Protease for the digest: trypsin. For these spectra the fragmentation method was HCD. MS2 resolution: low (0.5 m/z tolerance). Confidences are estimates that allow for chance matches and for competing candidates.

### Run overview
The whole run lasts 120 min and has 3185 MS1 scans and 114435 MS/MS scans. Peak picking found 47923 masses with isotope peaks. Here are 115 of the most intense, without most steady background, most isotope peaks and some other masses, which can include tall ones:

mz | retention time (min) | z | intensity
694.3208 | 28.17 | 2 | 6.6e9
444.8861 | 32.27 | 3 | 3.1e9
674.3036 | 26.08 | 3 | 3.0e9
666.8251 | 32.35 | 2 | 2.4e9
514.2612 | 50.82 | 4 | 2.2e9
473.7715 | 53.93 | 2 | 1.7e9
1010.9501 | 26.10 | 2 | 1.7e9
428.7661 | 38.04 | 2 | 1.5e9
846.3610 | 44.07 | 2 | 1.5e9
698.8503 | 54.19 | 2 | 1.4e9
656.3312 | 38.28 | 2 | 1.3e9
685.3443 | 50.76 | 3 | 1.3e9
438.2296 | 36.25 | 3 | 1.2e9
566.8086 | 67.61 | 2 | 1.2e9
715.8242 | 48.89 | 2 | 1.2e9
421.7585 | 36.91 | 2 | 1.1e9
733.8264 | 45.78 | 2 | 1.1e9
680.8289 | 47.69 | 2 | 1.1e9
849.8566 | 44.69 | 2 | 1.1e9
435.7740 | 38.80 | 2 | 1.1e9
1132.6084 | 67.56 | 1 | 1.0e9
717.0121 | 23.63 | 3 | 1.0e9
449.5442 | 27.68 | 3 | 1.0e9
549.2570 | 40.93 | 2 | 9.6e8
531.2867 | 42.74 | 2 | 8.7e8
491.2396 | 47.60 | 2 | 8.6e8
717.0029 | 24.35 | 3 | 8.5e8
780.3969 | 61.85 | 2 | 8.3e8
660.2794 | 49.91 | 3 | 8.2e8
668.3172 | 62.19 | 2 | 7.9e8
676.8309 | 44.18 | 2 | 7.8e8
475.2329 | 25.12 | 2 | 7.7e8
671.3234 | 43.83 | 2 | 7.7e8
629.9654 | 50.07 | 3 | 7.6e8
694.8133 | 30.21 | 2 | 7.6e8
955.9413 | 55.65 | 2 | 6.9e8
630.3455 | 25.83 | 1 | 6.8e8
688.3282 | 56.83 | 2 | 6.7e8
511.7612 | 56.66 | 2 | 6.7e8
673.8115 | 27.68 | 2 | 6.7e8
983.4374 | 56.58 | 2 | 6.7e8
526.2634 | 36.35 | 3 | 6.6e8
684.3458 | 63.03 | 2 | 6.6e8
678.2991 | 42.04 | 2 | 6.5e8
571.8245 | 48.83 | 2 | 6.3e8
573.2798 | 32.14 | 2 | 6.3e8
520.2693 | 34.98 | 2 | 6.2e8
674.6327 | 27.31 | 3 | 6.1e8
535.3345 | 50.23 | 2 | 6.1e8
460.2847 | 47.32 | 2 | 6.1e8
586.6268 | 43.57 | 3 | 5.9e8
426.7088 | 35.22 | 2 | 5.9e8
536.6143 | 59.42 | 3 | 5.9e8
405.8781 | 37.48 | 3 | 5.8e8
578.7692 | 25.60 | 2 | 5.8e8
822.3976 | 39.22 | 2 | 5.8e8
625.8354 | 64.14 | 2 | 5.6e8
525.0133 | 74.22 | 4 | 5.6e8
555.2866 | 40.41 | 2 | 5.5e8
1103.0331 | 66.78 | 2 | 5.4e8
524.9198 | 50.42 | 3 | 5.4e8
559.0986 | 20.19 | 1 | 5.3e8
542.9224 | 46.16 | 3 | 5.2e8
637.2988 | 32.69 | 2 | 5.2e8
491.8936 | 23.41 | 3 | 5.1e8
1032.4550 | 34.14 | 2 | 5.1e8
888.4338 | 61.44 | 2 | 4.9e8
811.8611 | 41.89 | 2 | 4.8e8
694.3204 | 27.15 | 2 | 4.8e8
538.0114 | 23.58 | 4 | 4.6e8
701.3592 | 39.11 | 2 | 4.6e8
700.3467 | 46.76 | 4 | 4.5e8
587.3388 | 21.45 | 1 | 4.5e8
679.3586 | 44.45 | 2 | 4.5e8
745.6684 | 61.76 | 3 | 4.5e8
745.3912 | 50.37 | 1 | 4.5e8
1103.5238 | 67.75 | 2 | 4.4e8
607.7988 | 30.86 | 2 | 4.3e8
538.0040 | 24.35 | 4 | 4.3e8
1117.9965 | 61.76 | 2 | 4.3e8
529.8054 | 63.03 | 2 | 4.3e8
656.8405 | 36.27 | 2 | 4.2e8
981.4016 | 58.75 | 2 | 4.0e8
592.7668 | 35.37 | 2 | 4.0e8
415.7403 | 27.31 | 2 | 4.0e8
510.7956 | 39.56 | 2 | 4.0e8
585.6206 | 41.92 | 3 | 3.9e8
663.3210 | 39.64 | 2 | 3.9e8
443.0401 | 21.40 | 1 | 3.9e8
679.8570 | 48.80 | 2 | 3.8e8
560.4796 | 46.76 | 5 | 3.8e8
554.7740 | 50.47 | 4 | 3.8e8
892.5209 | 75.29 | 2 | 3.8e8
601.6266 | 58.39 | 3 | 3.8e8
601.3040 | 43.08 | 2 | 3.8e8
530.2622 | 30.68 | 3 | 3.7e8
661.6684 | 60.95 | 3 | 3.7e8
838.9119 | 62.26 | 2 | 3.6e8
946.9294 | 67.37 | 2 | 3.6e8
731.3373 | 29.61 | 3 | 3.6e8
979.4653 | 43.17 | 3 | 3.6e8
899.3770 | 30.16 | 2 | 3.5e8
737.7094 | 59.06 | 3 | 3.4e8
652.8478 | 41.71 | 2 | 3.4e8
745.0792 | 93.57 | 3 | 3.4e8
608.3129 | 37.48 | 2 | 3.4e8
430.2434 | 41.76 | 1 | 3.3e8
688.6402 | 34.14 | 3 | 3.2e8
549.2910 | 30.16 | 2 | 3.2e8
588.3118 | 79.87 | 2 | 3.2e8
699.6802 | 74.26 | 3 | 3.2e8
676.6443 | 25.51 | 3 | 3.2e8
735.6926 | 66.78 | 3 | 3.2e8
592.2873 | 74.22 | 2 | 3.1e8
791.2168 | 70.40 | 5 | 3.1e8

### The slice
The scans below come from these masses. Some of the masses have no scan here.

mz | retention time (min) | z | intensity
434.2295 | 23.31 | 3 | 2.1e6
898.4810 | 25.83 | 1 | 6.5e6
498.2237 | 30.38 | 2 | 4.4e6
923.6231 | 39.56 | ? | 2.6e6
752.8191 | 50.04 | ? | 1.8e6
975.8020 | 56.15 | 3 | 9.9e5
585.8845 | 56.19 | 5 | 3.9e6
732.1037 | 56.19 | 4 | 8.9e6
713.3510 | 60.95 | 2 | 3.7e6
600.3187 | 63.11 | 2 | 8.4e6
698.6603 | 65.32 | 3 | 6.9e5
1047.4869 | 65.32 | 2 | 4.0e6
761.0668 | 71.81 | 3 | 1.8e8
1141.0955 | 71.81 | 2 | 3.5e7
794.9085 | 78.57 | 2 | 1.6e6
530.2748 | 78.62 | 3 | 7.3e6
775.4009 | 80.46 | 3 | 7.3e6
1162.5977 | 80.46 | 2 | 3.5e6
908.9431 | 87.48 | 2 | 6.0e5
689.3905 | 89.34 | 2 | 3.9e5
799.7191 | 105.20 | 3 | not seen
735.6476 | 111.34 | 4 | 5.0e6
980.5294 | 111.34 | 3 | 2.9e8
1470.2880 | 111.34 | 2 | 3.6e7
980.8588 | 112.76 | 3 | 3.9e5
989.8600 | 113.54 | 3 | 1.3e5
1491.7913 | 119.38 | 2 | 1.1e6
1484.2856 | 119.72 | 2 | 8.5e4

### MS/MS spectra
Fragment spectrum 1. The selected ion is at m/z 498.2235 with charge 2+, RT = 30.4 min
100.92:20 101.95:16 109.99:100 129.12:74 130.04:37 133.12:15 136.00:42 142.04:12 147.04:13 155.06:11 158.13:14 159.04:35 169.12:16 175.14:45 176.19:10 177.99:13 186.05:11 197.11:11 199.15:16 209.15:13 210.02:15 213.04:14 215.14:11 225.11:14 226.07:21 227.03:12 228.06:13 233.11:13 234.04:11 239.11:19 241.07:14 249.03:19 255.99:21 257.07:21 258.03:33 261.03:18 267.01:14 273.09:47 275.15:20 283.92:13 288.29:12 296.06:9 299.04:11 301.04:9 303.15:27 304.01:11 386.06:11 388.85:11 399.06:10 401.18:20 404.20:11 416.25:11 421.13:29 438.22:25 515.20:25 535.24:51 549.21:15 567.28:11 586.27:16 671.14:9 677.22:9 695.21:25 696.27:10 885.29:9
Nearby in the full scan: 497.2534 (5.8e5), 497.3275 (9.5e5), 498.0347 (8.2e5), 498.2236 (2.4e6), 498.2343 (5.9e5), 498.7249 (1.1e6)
First choice: NWC(+57.02)PYQK (confidence 99%)
Peak identities:
y1-18 129.12
Y immonium 136.00
y1 147.04
W immonium 159.04
y2-18 257.07
a2 273.09
y2 275.15
b2 301.04
y3-17 421.13
y3 438.22
y4 535.24
y5 695.21
y5 isotope 696.27

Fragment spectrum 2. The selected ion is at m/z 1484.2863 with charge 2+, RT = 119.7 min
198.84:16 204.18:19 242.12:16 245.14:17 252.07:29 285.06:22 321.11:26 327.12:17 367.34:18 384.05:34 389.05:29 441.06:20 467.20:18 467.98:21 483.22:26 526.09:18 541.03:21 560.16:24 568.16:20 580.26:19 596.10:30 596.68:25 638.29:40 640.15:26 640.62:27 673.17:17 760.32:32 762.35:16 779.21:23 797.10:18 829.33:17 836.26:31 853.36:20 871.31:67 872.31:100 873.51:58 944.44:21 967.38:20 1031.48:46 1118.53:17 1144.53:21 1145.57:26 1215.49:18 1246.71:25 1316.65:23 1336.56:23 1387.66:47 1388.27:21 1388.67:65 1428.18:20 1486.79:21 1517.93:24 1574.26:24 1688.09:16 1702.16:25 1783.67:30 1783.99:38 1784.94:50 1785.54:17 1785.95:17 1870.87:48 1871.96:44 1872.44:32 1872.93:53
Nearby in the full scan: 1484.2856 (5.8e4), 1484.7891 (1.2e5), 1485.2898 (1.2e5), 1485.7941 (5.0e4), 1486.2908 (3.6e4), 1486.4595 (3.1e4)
First choice: (+27.99)-SGESPTANVLLSPLSVATALSALSLGAEQR (confidence 50%); else something else (confidence 50%)
Peak identities:
y2-18 285.06
b4 389.05
b5-18 467.98
y5 560.16
b7-18 640.15
y6 673.17
y7 760.32
b9-18 853.36
b9 871.31
y9 944.44
b10-17 967.38
y10 1031.48
y11 1144.53
y12 1215.49
y13 1316.65
y14 1387.66
y15 1486.79
y18 1783.99
y18 isotope 1784.94
y19 1870.87
y19 isotope 1871.96

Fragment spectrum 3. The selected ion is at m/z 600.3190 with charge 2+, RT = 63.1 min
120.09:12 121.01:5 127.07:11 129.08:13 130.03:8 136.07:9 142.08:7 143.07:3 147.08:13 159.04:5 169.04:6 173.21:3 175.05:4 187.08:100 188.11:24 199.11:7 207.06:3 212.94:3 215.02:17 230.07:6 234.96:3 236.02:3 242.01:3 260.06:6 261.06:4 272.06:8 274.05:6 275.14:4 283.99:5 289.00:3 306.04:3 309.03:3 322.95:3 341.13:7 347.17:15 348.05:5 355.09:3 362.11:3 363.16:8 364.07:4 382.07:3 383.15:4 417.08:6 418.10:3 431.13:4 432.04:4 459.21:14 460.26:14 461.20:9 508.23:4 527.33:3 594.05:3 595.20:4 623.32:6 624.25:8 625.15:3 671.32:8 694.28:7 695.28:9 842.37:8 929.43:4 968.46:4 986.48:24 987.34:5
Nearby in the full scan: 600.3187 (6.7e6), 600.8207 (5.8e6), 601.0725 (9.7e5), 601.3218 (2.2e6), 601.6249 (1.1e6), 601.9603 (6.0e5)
First choice: DVGSFAYLSIK (confidence 99%)
Peak identities:
F immonium 120.09
y1-18 129.08
Y immonium 136.07
y1 147.08
a2 187.08
b2 215.02
y2 260.06
b3 272.06
b4-18 341.13
y3 347.17
y4 460.26
y5 623.32
y6 694.28
y9-17 968.46

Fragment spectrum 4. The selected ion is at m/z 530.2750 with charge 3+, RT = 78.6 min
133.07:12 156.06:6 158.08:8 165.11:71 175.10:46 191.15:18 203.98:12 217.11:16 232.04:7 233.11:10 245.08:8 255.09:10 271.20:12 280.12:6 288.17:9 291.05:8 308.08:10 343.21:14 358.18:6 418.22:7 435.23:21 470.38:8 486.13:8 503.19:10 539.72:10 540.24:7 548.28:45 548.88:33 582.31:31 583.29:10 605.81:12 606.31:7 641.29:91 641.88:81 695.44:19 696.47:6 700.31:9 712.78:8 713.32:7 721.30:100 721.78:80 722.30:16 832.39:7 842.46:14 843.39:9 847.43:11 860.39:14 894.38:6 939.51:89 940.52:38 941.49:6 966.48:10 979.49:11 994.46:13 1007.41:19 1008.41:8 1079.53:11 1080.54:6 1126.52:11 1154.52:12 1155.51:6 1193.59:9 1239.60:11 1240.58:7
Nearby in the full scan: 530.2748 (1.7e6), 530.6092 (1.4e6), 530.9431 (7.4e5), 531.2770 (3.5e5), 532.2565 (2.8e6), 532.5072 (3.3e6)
First choice: FC(+57.02)ADRPFLFFIR (confidence 99%)
Peak identities:
y1-17 158.08
y1 175.10
y2-17 271.20
a2 280.12
y2 288.17
b2 308.08
y3-17 418.22
y3 435.23
y7^2+ 470.38
y8^2+ 548.28
y4 582.31
y4 isotope 583.29
y9^2+ 605.81
y10^2+ 641.29
y5 695.44
y5 isotope 696.47
y11^2+ 721.30
y6 842.46
y6 isotope 843.39
b7 894.38
y7 939.51
y7 isotope 940.52
b8 1007.41
b8 isotope 1008.41
b9 1154.52
b9 isotope 1155.51
y9-17 1193.59

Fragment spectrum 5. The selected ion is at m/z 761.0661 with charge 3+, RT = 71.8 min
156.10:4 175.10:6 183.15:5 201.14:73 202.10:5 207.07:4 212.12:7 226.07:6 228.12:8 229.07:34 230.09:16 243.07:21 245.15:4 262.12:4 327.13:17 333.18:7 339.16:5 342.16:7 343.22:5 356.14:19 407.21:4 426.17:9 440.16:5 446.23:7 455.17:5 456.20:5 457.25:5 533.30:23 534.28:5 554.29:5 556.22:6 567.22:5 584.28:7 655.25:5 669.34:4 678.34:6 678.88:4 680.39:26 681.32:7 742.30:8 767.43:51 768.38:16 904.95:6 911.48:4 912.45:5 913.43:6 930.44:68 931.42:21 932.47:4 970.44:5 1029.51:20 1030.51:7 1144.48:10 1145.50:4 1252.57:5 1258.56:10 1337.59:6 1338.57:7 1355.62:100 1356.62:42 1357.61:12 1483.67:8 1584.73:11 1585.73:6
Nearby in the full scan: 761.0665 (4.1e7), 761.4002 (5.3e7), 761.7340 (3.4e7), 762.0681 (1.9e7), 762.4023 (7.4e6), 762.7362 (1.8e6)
First choice: DILNQITKPNDVYSFSLASR (confidence 99%)
Peak identities:
y1 175.10
a2 201.14
b2 229.07
y2-17 245.15
y2 262.12
y3 333.18
b3 342.16
y4 446.23
b4 456.20
y5 533.30
y5 isotope 534.28
b5-17 567.22
b5 584.28
y12^2+ 678.34
y6 680.39
y6 isotope 681.32
y13^2+ 742.30
y7 767.43
y7 isotope 768.38
y8-18 912.45
y8 930.44
y8 isotope 931.42
y17^2+ 970.44
y9 1029.51
y9 isotope 1030.51
y10 1144.48
y10 isotope 1145.50
b11 1252.57
y11 1258.56
y12-18 1337.59
y12-17 1338.57
y12 1355.62
y12 isotope 1356.62
y13 1483.67
y14 1584.73
y14 isotope 1585.73

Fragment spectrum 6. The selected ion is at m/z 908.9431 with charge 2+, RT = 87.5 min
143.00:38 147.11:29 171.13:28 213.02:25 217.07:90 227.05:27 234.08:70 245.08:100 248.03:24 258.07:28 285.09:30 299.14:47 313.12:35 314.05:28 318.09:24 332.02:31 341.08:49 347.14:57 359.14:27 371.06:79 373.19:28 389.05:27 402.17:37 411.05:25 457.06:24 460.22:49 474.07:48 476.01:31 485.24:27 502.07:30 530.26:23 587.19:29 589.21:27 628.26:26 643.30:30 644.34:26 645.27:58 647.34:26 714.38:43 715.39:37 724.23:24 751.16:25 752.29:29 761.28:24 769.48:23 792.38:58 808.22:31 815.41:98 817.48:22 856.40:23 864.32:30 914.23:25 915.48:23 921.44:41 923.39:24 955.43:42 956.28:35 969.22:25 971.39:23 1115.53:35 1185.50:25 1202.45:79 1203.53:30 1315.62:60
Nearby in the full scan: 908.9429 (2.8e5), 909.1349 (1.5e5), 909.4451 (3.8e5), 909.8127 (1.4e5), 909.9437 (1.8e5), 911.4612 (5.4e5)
First choice: DESGLLSC(+57.02)YFGQLLSK (confidence 99%)
Peak identities:
y1 147.11
a2 217.07
b2-18 227.05
y2 234.08
b2 245.08
b3 332.02
y3 347.14
b4-18 371.06
b4 389.05
y4 460.22
b5 502.07
a6 587.19
y6-17 628.26
y6 645.27
y7 792.38
y8 955.43
y9 1115.53
y10-17 1185.50
y10 1202.45
y10 isotope 1203.53
y11 1315.62

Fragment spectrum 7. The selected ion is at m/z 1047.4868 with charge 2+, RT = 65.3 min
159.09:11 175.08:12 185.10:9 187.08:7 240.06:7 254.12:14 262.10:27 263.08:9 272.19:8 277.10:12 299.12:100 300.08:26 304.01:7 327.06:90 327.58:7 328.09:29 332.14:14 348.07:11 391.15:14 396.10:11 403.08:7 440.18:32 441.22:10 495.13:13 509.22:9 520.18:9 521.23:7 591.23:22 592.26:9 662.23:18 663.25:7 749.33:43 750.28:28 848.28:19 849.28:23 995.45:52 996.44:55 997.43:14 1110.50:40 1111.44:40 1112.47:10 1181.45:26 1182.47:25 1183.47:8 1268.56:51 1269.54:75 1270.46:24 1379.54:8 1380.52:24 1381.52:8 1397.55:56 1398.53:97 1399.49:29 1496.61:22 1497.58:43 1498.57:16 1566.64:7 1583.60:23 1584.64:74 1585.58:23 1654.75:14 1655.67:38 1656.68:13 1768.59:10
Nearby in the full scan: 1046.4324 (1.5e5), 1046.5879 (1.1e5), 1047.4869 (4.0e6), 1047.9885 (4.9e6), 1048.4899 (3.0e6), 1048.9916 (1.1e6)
First choice: YYLASVESADFVSAAEESR (confidence 99%)
Peak identities:
y1 175.08
y2 262.10
a2 299.12
b2 327.06
y3 391.15
b3 440.18
b3 isotope 441.22
y4 520.18
y5 591.23
y5 isotope 592.26
y6 662.23
y6 isotope 663.25
y7 749.33
y8 848.28
y9 995.45
y10 1110.50
y11 1181.45
y12 1268.56
y13-18 1379.54
y13-17 1380.52
y13-17 isotope 1381.52
y13 1397.55
y14 1496.61
y15-17 1566.64
y15 1583.60
y16 1654.75

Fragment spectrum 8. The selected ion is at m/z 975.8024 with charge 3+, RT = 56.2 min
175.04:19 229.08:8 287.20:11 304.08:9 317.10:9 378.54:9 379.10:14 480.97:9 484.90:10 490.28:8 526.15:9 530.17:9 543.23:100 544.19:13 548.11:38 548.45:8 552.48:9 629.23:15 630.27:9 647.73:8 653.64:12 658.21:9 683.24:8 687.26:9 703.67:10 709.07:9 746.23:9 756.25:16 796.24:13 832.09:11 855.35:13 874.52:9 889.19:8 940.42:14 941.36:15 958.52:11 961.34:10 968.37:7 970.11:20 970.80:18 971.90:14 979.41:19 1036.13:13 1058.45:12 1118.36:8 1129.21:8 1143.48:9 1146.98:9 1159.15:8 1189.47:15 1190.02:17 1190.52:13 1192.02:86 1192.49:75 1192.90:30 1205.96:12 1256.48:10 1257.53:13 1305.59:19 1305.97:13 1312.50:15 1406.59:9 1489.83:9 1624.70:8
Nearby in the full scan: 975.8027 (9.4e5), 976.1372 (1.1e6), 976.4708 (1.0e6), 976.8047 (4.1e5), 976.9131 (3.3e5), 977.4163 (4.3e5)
First choice: FREDAHVLYSSEAFPTNFRDPEAAR (confidence 99%)
Peak identities:
y1 175.04
y2-17 229.08
b2 304.08
y3 317.10
b6^2+ 379.10
b8^2+ 484.90
y5-17 526.15
b4-18 530.17
y5 543.23
y5 isotope 544.19
b4 548.11
y17^3+ or b11^2+ 653.64
y6 658.21
y13^2+ 746.23
b6 756.25
b7 855.35
a8 940.42
y8 961.34
b8 968.37
y17^2+ 979.41
y18^2+ 1036.13
y9-17 1058.45
y21^2+ 1190.02
b20^2+ 1192.02
y11-17 1256.48
b11 1305.59
a14 1624.70

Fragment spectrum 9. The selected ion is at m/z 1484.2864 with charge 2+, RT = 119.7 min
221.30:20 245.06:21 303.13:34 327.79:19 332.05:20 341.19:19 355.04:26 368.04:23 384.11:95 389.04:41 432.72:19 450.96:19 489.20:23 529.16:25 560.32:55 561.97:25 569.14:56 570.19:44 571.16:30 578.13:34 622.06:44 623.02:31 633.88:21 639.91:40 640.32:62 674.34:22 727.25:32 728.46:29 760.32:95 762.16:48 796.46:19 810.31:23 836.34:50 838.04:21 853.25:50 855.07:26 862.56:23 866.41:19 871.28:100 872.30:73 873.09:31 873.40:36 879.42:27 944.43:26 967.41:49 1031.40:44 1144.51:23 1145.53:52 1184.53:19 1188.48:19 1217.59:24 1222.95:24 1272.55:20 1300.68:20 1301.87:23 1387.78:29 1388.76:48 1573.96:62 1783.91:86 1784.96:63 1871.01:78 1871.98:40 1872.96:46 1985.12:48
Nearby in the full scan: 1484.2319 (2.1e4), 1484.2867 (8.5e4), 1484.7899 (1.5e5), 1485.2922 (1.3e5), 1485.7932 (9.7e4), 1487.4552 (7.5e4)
First choice: (+27.99)-SGESPTANVLLSPLSVATALSALSLGAEQR (confidence 35%); else something else (confidence 65%)
Peak identities:
y2 303.13
b4 389.04
y5 560.32
b6-18 569.14
y7 760.32
b9-18 853.25
b9 871.28
y9 944.43
b10-17 967.41
y10 1031.40
y11 1144.51
b12 1184.53
y14 1387.78
y16 1573.96
y18 1783.91
y18 isotope 1784.96
y19 1871.01
y19 isotope 1871.98

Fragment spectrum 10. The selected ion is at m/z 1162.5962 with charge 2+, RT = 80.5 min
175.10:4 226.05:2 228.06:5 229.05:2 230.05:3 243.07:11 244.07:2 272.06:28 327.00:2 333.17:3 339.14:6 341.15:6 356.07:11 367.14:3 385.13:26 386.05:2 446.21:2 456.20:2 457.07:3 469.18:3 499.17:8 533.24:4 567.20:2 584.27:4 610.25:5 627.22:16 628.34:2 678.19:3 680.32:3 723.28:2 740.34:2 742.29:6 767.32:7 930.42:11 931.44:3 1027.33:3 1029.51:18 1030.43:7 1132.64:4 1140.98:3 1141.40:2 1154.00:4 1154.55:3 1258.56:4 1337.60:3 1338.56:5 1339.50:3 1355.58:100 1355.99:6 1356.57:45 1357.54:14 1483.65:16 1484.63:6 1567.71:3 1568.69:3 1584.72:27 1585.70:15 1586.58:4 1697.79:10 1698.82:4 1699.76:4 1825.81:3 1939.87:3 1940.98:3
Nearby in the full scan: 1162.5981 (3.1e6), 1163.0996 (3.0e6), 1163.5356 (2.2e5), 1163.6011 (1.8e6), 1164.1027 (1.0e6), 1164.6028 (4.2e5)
Against scan 5, the neutral mass is about 43.00 Da heavier. Shared peaks include scan 5's y8, y9, y11, y12, y12^2+, y13, y13^2+ and y14. Moved by the same mass: scan 5's b2 to 272.06, b3 to 385.13, b4 to 499.17, b5 to 627.22.
First choice: (+43.01)-DILNQITKPNDVYSFSLASR (confidence 85%); else something else (confidence 15%)
Peak identities:
y1 175.10
b2 272.06
y3 333.17
b3-18 367.14
b3 385.13
b3 isotope 386.05
y4 446.21
b4 499.17
y5 533.24
b5-17 610.25
b5 627.22
b5 isotope 628.34
y12^2+ 678.19
y6 680.32
b6-17 723.28
b6 740.34
y13^2+ 742.29
y7 767.32
y8 930.42
y8 isotope 931.44
y9 1029.51
y9 isotope 1030.43
y11 1258.56
y12-18 1337.60
y12-17 1338.56
y12-17 isotope 1339.50
y12 1355.58
y13 1483.65
y13 isotope 1484.63
y14-17 1567.71
y14-17 isotope 1568.69
y14 1584.72
y14 isotope 1585.70
y15 1697.79
y15 isotope 1698.82
y16 1825.81
y17 1939.87
y17 isotope 1940.98

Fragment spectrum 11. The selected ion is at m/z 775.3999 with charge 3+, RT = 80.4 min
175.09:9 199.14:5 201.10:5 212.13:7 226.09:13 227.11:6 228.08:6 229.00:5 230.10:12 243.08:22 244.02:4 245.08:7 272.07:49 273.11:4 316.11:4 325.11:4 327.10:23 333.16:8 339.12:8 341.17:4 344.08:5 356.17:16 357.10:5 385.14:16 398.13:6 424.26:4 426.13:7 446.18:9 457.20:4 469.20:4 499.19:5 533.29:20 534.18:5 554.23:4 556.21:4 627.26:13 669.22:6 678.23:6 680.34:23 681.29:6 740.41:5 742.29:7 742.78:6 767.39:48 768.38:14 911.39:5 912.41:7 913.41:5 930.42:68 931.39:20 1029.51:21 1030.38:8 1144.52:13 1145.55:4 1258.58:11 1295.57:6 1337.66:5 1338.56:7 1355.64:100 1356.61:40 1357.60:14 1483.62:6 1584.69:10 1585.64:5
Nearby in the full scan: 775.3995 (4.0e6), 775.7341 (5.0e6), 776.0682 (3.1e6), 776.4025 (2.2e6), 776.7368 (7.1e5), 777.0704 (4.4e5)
Same neutral mass as scan 10, at another charge and at about the same time. Recurring here: that scan's y8, y9, y11, y12, y12^2+, y13, y13^2+ and y14.
First choice: (+43.01)-DILNQITKPNDVYSFSLASR (confidence 85%); else something else (confidence 15%)
Peak identities:
y1 175.09
y2-17 245.08
b2 272.07
y3-17 316.11
y3 333.16
b3 385.14
y4 446.18
b4 499.19
y5 533.29
y5 isotope 534.18
b5 627.26
y12^2+ 678.23
y6 680.34
y6 isotope 681.29
b6 740.41
y13^2+ 742.29
y7 767.39
y7 isotope 768.38
y8-18 912.41
y8 930.42
y8 isotope 931.39
y9 1029.51
y9 isotope 1030.38
y10 1144.52
y10 isotope 1145.55
y11 1258.58
b11 1295.57
y12-18 1337.66
y12-17 1338.56
y12 1355.64
y12 isotope 1356.61
y13 1483.62
y14 1584.69
y14 isotope 1585.64

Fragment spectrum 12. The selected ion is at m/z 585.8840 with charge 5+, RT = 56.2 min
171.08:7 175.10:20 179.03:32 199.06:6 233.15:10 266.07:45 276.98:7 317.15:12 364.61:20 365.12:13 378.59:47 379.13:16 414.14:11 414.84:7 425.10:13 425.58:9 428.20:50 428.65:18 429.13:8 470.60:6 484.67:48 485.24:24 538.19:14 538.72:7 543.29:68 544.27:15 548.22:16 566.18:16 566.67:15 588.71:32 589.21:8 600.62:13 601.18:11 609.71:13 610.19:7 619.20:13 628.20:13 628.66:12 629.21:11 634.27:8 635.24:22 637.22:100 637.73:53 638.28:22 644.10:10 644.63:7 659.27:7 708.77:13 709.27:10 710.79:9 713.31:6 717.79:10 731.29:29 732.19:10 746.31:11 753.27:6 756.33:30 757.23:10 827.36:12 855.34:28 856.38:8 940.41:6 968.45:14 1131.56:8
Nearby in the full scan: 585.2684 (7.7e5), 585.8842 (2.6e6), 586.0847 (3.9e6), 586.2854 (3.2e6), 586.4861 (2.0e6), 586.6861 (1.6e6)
Same neutral mass as scan 8, in a different charge state and at about the same time. Shared peaks include scan 8's b6, b7, b8, b8^2+, y1, y3, y5 and y13^2+.
First choice: FREDAHVLYSSEAFPTNFRDPEAAR (confidence 99%)
Peak identities:
y1 175.10
y3 317.15
b6^2+ 378.59
b7^2+ 428.65
b8^2+ 484.67
y9^2+ 538.72
y5 543.29
y5 isotope 544.27
b4 548.22
b9^2+ 566.18
y10^2+ 588.71
b10^2+ 609.71
b5 619.20
y11^2+ 637.22
b12-18^2+ 708.77
y12^2+ 710.79
b12^2+ 717.79
y13^2+ 746.31
b13^2+ 753.27
b6 756.33
b6 isotope 757.23
b7 855.34
b7 isotope 856.38
a8 940.41
b8 968.45
b9 1131.56

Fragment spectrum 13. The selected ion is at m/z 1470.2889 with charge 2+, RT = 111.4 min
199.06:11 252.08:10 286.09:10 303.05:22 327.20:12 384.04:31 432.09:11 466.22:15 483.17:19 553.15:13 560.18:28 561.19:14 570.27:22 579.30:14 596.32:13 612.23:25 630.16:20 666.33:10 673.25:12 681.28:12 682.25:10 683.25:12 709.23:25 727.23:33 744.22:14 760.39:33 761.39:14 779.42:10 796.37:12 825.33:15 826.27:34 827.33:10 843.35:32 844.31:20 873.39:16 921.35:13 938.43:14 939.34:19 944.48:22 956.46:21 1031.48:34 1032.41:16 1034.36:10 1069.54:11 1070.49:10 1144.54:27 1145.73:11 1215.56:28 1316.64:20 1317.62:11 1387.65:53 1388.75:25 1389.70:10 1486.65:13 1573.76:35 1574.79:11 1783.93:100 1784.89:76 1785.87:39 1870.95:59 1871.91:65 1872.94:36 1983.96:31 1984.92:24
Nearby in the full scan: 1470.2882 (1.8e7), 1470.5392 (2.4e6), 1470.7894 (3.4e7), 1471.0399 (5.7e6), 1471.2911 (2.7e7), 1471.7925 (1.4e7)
First choice: SGESPTANVLLSPLSVATALSALSLGAEQR (confidence 99%)
Peak identities:
y2-17 286.09
y2 303.05
y3 432.09
y5 560.18
b7-18 612.23
b7 630.16
y6 673.25
b8-17 727.23
b8 744.22
y7 760.39
y7 isotope 761.39
b9-18 825.33
b9-17 826.27
b9-17 isotope 827.33
b9 843.35
b9 isotope 844.31
y8 873.39
b10-18 938.43
b10-17 939.34
y9 944.48
b10 956.46
y10 1031.48
y10 isotope 1032.41
b11 1069.54
y11 1144.54
y11 isotope 1145.73
y12 1215.56
y13 1316.64
y13 isotope 1317.62
y14 1387.65
y14 isotope 1388.75
y15 1486.65
y16 1573.76
y16 isotope 1574.79
y18 1783.93
y18 isotope 1784.89
y19 1870.95
y19 isotope 1871.91
y20 1983.96
y20 isotope 1984.92

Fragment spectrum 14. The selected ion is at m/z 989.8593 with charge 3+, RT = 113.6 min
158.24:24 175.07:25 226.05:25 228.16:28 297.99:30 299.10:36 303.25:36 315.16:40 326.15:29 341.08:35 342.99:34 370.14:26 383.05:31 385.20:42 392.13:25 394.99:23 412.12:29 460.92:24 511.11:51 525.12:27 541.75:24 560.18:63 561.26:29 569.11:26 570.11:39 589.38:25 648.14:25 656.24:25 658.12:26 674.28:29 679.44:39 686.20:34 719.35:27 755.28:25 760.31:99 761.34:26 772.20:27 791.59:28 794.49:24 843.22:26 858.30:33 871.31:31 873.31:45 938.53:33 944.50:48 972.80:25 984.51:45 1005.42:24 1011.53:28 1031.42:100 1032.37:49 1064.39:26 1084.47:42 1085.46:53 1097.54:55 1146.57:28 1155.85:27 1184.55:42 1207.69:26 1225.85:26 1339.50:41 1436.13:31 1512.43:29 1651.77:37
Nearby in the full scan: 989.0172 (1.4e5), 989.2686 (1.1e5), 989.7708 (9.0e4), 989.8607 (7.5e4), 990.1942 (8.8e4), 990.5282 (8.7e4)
First choice: unknown

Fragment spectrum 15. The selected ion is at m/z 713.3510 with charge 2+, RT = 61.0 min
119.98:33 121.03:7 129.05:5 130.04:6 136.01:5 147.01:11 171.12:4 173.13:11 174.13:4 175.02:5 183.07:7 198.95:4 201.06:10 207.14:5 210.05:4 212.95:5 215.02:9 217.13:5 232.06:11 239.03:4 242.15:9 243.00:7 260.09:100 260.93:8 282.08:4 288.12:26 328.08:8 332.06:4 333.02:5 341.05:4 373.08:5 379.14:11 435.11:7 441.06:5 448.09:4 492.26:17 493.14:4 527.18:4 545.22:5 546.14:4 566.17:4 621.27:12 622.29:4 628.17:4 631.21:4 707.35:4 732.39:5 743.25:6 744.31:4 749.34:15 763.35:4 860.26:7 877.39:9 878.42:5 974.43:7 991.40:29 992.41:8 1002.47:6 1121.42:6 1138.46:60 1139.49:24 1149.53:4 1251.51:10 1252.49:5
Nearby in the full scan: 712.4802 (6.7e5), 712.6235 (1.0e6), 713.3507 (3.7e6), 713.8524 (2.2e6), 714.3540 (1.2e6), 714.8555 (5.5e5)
First choice: (+43.01)-MLFNQQELFGR (confidence 80%); else something else (confidence 20%)
Peak identities:
F immonium 119.98
a1 147.01
y2-17 215.02
y2 232.06
a2 260.09
b2 288.12
y3 379.14
b3 435.11
y4 492.26
y4 isotope 493.14
y5 621.27
y5 isotope 622.29
y6-17 732.39
y6 749.34
y7-17 860.26
y7 877.39
y7 isotope 878.42
y8-17 974.43
y8 991.40
y8 isotope 992.41
y9-17 1121.42
y9 1138.46
y9 isotope 1139.49
b10 or y10 1251.51

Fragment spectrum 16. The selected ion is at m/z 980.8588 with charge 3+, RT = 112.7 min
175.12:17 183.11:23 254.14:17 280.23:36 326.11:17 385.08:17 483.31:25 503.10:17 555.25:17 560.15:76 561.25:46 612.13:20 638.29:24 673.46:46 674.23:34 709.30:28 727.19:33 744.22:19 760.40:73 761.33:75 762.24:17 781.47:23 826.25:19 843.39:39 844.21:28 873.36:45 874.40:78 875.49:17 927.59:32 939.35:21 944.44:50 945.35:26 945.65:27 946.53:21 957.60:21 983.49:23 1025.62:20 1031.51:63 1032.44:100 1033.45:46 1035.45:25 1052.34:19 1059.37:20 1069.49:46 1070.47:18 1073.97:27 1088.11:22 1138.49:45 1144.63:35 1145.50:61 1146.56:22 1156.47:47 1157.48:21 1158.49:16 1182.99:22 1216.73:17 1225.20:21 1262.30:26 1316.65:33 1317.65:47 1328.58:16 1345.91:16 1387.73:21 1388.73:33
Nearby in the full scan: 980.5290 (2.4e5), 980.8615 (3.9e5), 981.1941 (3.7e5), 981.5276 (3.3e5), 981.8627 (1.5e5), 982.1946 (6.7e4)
First choice: SGESPTANVLLSPLSVATALSALSLGAEQR picked at isotope +1 (confidence 45%); else SGESPTAN(+0.98)VLLSPLSVATALSALSLGAEQR (confidence 15%); else SGESPTANVLLSPLSVATALSALSLGAEQ(+0.98)R (confidence 10%); else something else (confidence 30%)
Peak identities (top candidate):
y1 175.12
y4 503.10
y5 560.15
b7-18 612.13
y6 673.46
b15^2+ or b8-17 727.19
b8 744.22
y7 760.40
b9-17 826.25
b9 843.39
y8 873.36
b10-17 939.35
y9 944.44
y9 isotope 945.35
y20-18^2+ 983.49
y10 1031.51
b11 1069.49
b11 isotope 1070.47
b12-18 1138.49
y11 1144.63
b12 1156.47
b12 isotope 1157.48
y13 1316.65
y14 1387.73

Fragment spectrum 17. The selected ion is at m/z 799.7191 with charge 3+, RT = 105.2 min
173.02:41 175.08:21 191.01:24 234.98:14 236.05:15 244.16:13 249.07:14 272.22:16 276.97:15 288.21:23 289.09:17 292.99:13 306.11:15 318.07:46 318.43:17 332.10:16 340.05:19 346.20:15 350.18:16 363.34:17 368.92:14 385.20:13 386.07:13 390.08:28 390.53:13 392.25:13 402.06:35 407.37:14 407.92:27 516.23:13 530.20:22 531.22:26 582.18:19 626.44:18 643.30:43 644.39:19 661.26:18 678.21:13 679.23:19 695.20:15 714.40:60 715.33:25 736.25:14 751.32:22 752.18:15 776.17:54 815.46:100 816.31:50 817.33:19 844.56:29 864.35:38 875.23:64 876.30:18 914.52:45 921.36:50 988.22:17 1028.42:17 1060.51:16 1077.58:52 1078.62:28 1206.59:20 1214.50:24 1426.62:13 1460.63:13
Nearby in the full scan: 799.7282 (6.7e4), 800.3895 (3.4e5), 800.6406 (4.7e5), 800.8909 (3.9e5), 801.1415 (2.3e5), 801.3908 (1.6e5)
First choice: (+43.01)-M(+15.99)DFELYLGYEYVTALQNLR (confidence 85%); else something else (confidence 15%)
Peak identities:
y1 175.08
b1 191.01
y2 288.21
b2 306.11
y3-17 385.20
y3 402.06
y4 530.20
b4 582.18
y5 643.30
y5 isotope 644.39
b10^2+ 661.26
b5 695.20
y6 714.40
y6 isotope 715.33
y7 815.46
y7 isotope 816.31
y8 914.52
b8 1028.42
y9-17 1060.51
y9 1077.58
y9 isotope 1078.62
y10 1206.59
y12 1426.62

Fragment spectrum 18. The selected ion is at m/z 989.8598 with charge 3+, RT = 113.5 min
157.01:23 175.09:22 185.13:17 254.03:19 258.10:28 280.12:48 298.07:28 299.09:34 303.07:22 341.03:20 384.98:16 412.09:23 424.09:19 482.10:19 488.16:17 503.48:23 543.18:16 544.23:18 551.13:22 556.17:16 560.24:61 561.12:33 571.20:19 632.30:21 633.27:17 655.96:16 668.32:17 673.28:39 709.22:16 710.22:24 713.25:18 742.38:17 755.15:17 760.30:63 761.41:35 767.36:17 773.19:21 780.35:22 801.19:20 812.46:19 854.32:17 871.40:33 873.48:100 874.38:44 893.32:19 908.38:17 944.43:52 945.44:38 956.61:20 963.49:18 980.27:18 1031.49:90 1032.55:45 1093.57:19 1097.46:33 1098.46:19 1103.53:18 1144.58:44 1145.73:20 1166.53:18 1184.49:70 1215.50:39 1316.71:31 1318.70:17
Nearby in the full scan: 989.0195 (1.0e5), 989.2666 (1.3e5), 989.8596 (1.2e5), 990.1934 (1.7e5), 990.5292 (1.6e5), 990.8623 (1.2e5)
First choice: no reliable match

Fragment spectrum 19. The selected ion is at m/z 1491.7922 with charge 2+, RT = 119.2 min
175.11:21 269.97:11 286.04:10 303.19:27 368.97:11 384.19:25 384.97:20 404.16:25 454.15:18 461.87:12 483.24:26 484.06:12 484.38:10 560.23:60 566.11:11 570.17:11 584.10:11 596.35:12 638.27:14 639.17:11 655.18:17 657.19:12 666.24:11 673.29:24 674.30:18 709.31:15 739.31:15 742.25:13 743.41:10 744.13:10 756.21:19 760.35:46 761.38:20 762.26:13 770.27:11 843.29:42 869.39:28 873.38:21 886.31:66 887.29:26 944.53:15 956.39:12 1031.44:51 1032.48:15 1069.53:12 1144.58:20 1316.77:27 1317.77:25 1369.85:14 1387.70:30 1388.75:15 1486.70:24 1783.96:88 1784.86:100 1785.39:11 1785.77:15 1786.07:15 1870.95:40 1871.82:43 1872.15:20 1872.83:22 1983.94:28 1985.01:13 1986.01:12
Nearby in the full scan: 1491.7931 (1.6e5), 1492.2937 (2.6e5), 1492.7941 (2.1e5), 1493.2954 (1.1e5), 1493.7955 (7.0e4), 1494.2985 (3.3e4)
First choice: (+43.01)-SGESPTANVLLSPLSVATALSALSLGAEQR (confidence 30%); else something else (confidence 70%)
Peak identities:
y1 175.11
y2-17 286.04
y2 303.19
b4 404.16
b5-18 483.24
y5 560.23
b6-18 584.10
b7-18 655.18
y6 or b7 673.29
y7-18 742.25
y15^2+ 744.13
y7 760.35
y7 isotope 761.38
b8-17 770.27
b9-17 869.39
y8 873.38
b9 886.31
b9 isotope 887.29
y9 944.53
y10 1031.44
y10 isotope 1032.48
y11 1144.58
y13 1316.77
y13 isotope 1317.77
y14 1387.70
y14 isotope 1388.75
y15 1486.70
y18 1783.96
y18 isotope 1784.86
y19 1870.95
y19 isotope 1871.82
y20 1983.94
y20 isotope 1985.01

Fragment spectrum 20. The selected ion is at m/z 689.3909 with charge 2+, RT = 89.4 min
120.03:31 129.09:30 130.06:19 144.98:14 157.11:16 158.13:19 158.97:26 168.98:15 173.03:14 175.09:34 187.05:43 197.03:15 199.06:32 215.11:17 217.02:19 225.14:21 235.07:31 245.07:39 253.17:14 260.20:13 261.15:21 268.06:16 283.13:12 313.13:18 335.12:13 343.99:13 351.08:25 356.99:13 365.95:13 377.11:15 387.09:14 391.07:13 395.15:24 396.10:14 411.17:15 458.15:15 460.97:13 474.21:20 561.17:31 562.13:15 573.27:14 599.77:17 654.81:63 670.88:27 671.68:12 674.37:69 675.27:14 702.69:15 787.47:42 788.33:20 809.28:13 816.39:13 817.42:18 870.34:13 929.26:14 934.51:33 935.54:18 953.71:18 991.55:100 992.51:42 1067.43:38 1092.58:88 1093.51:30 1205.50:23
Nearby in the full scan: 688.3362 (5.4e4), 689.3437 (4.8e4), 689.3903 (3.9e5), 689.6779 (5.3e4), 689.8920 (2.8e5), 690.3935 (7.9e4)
First choice: ATITGFILSALDR (confidence 99%)
Peak identities:
F immonium 120.03
a2 144.98
y1-18 157.11
b2 173.03
y1 175.09
b3-18 268.06
b4 387.09
y4 474.21
y5 561.17
y5 isotope 562.13
b6-18 573.27
y6 674.37
y6 isotope 675.27
y7 787.47
y7 isotope 788.33
b8 817.42
y8 934.51
y8 isotope 935.54
y9 991.55
y9 isotope 992.51
y10 1092.58
y10 isotope 1093.51

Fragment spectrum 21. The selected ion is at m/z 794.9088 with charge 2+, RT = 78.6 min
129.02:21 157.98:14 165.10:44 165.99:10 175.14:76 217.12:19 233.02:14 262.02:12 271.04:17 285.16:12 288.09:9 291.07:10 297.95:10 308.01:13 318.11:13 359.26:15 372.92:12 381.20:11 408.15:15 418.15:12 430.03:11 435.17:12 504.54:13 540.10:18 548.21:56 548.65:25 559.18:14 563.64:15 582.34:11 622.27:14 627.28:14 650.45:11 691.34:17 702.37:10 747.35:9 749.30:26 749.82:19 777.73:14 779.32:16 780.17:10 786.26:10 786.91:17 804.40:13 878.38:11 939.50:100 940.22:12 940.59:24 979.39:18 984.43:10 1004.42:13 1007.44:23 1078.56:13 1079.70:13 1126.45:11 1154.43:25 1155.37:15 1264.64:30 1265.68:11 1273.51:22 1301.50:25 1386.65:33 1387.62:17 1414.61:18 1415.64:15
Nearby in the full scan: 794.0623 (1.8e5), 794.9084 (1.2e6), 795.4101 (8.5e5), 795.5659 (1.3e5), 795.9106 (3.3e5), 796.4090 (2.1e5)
Same neutral mass as scan 4, in a different charge state and at about the same time. Recurring here: that scan's b8, b9, y1, y2, y3, y4, y7 and y8^2+.
First choice: FC(+57.02)ADRPFLFFIR (confidence 99%)
Peak identities:
y1 175.14
y2 288.09
b2 308.01
y3-17 418.15
y3 435.17
y8^2+ 548.21
y4 582.34
a5 622.27
b6 747.35
y7 939.50
a8 979.39
b8 1007.44
y8-17 1078.56
a9 1126.45
b9 1154.43
b9 isotope 1155.37
y10-17 1264.64
y10-17 isotope 1265.68
b10 1301.50
a11 1386.65
b11 1414.61
b11 isotope 1415.64

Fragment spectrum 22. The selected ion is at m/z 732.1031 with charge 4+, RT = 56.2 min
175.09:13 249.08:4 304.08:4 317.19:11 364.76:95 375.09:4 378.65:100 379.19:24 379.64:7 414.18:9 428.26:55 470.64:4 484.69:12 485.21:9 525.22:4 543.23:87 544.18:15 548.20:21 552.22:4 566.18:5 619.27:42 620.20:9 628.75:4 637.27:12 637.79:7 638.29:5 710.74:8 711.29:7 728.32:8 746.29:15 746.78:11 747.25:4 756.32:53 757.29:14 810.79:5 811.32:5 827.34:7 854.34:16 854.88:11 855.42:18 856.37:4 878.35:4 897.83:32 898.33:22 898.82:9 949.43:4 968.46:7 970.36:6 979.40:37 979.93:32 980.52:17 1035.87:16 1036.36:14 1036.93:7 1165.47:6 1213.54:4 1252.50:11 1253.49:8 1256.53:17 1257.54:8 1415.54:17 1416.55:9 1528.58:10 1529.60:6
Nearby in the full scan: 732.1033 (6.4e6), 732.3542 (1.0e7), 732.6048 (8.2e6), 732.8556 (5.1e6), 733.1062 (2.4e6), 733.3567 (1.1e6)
The same neutral mass as scan 12, at another charge and at about the same time. The peaks in common include scan 12's b8^2+, b9^2+, y1, y3, y5, y11^2+, y12^2+ and y13^2+.
First choice: FREDAHVLYSSEAFPTNFRDPEAAR (confidence 99%)
Peak identities:
y1 175.09
b2 304.08
y3 317.19
b6^2+ 378.65
b7^2+ 428.26
b8^2+ 484.69
y5-18 525.22
y5 543.23
y5 isotope 544.18
b4 548.20
b9^2+ 566.18
b5 619.27
b5 isotope 620.20
y11^2+ 637.27
y12^2+ 710.74
a6 728.32
y13^2+ 746.29
b6 756.32
b6 isotope 757.29
y14^2+ 810.79
y15^2+ 854.34
b7 855.42
b7 isotope 856.37
y16^2+ 897.83
b8 968.46
y17-18^2+ 970.36
y17^2+ 979.40
y18^2+ 1035.87
y11-17 1256.53
y11-17 isotope 1257.54

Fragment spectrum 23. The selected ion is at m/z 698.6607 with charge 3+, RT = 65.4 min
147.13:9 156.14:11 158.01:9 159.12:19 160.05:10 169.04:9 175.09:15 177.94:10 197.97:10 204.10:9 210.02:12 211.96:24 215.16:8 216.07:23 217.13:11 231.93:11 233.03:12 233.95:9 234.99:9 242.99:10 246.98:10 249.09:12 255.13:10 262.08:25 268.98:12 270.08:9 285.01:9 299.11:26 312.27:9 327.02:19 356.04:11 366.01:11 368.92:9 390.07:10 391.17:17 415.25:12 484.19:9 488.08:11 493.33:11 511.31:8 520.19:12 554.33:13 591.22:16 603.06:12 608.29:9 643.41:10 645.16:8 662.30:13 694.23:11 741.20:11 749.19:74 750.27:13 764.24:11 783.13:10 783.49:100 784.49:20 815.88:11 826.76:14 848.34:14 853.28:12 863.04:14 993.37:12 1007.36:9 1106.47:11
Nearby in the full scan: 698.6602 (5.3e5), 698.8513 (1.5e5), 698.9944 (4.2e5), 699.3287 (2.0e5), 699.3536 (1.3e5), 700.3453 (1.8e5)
The same neutral mass as scan 7, at another charge and at about the same time. The peaks in common include that scan's b2, y1, y2, y3, y4, y5, y6 and y8.
First choice: YYLASVESADFVSAAEESR (confidence 99%)
Peak identities:
y1-17 158.01
y1 175.09
y2 262.08
a2 299.11
b2 327.02
y3 391.17
b4 511.31
y4 520.19
y5 591.22
y6 662.30
y7 or y14^2+ 749.19
y15-18^2+ 783.49
y8 848.34

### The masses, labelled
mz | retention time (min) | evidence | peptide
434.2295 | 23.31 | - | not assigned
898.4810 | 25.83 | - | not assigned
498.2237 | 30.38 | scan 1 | NWC(+57.02)PYQK
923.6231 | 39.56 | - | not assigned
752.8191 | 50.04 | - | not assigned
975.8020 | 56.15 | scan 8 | FREDAHVLYSSEAFPTNFRDPEAAR
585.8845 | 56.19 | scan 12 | FREDAHVLYSSEAFPTNFRDPEAAR
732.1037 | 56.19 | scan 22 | FREDAHVLYSSEAFPTNFRDPEAAR
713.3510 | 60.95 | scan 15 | (+43.01)-MLFNQQELFGR (uncertain)
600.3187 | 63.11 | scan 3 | DVGSFAYLSIK
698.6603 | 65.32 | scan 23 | YYLASVESADFVSAAEESR
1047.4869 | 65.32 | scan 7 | YYLASVESADFVSAAEESR
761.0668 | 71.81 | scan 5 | DILNQITKPNDVYSFSLASR
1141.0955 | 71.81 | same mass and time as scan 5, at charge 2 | DILNQITKPNDVYSFSLASR
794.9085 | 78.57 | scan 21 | FC(+57.02)ADRPFLFFIR
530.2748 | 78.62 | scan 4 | FC(+57.02)ADRPFLFFIR
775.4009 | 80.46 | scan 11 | (+43.01)-DILNQITKPNDVYSFSLASR
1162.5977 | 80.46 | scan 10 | (+43.01)-DILNQITKPNDVYSFSLASR
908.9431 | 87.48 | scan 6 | DESGLLSC(+57.02)YFGQLLSK
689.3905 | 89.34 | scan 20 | ATITGFILSALDR
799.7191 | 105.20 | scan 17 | (+43.01)-M(+15.99)DFELYLGYEYVTALQNLR
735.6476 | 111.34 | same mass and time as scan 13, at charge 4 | SGESPTANVLLSPLSVATALSALSLGAEQR
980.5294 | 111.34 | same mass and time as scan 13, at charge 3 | SGESPTANVLLSPLSVATALSALSLGAEQR
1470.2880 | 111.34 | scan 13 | SGESPTANVLLSPLSVATALSALSLGAEQR
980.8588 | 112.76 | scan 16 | SGESPTANVLLSPLSVATALSALSLGAEQR picked at isotope +1 (only a guess)
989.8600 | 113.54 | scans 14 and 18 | not assigned
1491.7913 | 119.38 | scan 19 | (+43.01)-SGESPTANVLLSPLSVATALSALSLGAEQR (only a guess)
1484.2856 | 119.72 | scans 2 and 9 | (+27.99)-SGESPTANVLLSPLSVATALSALSLGAEQR (only a guess)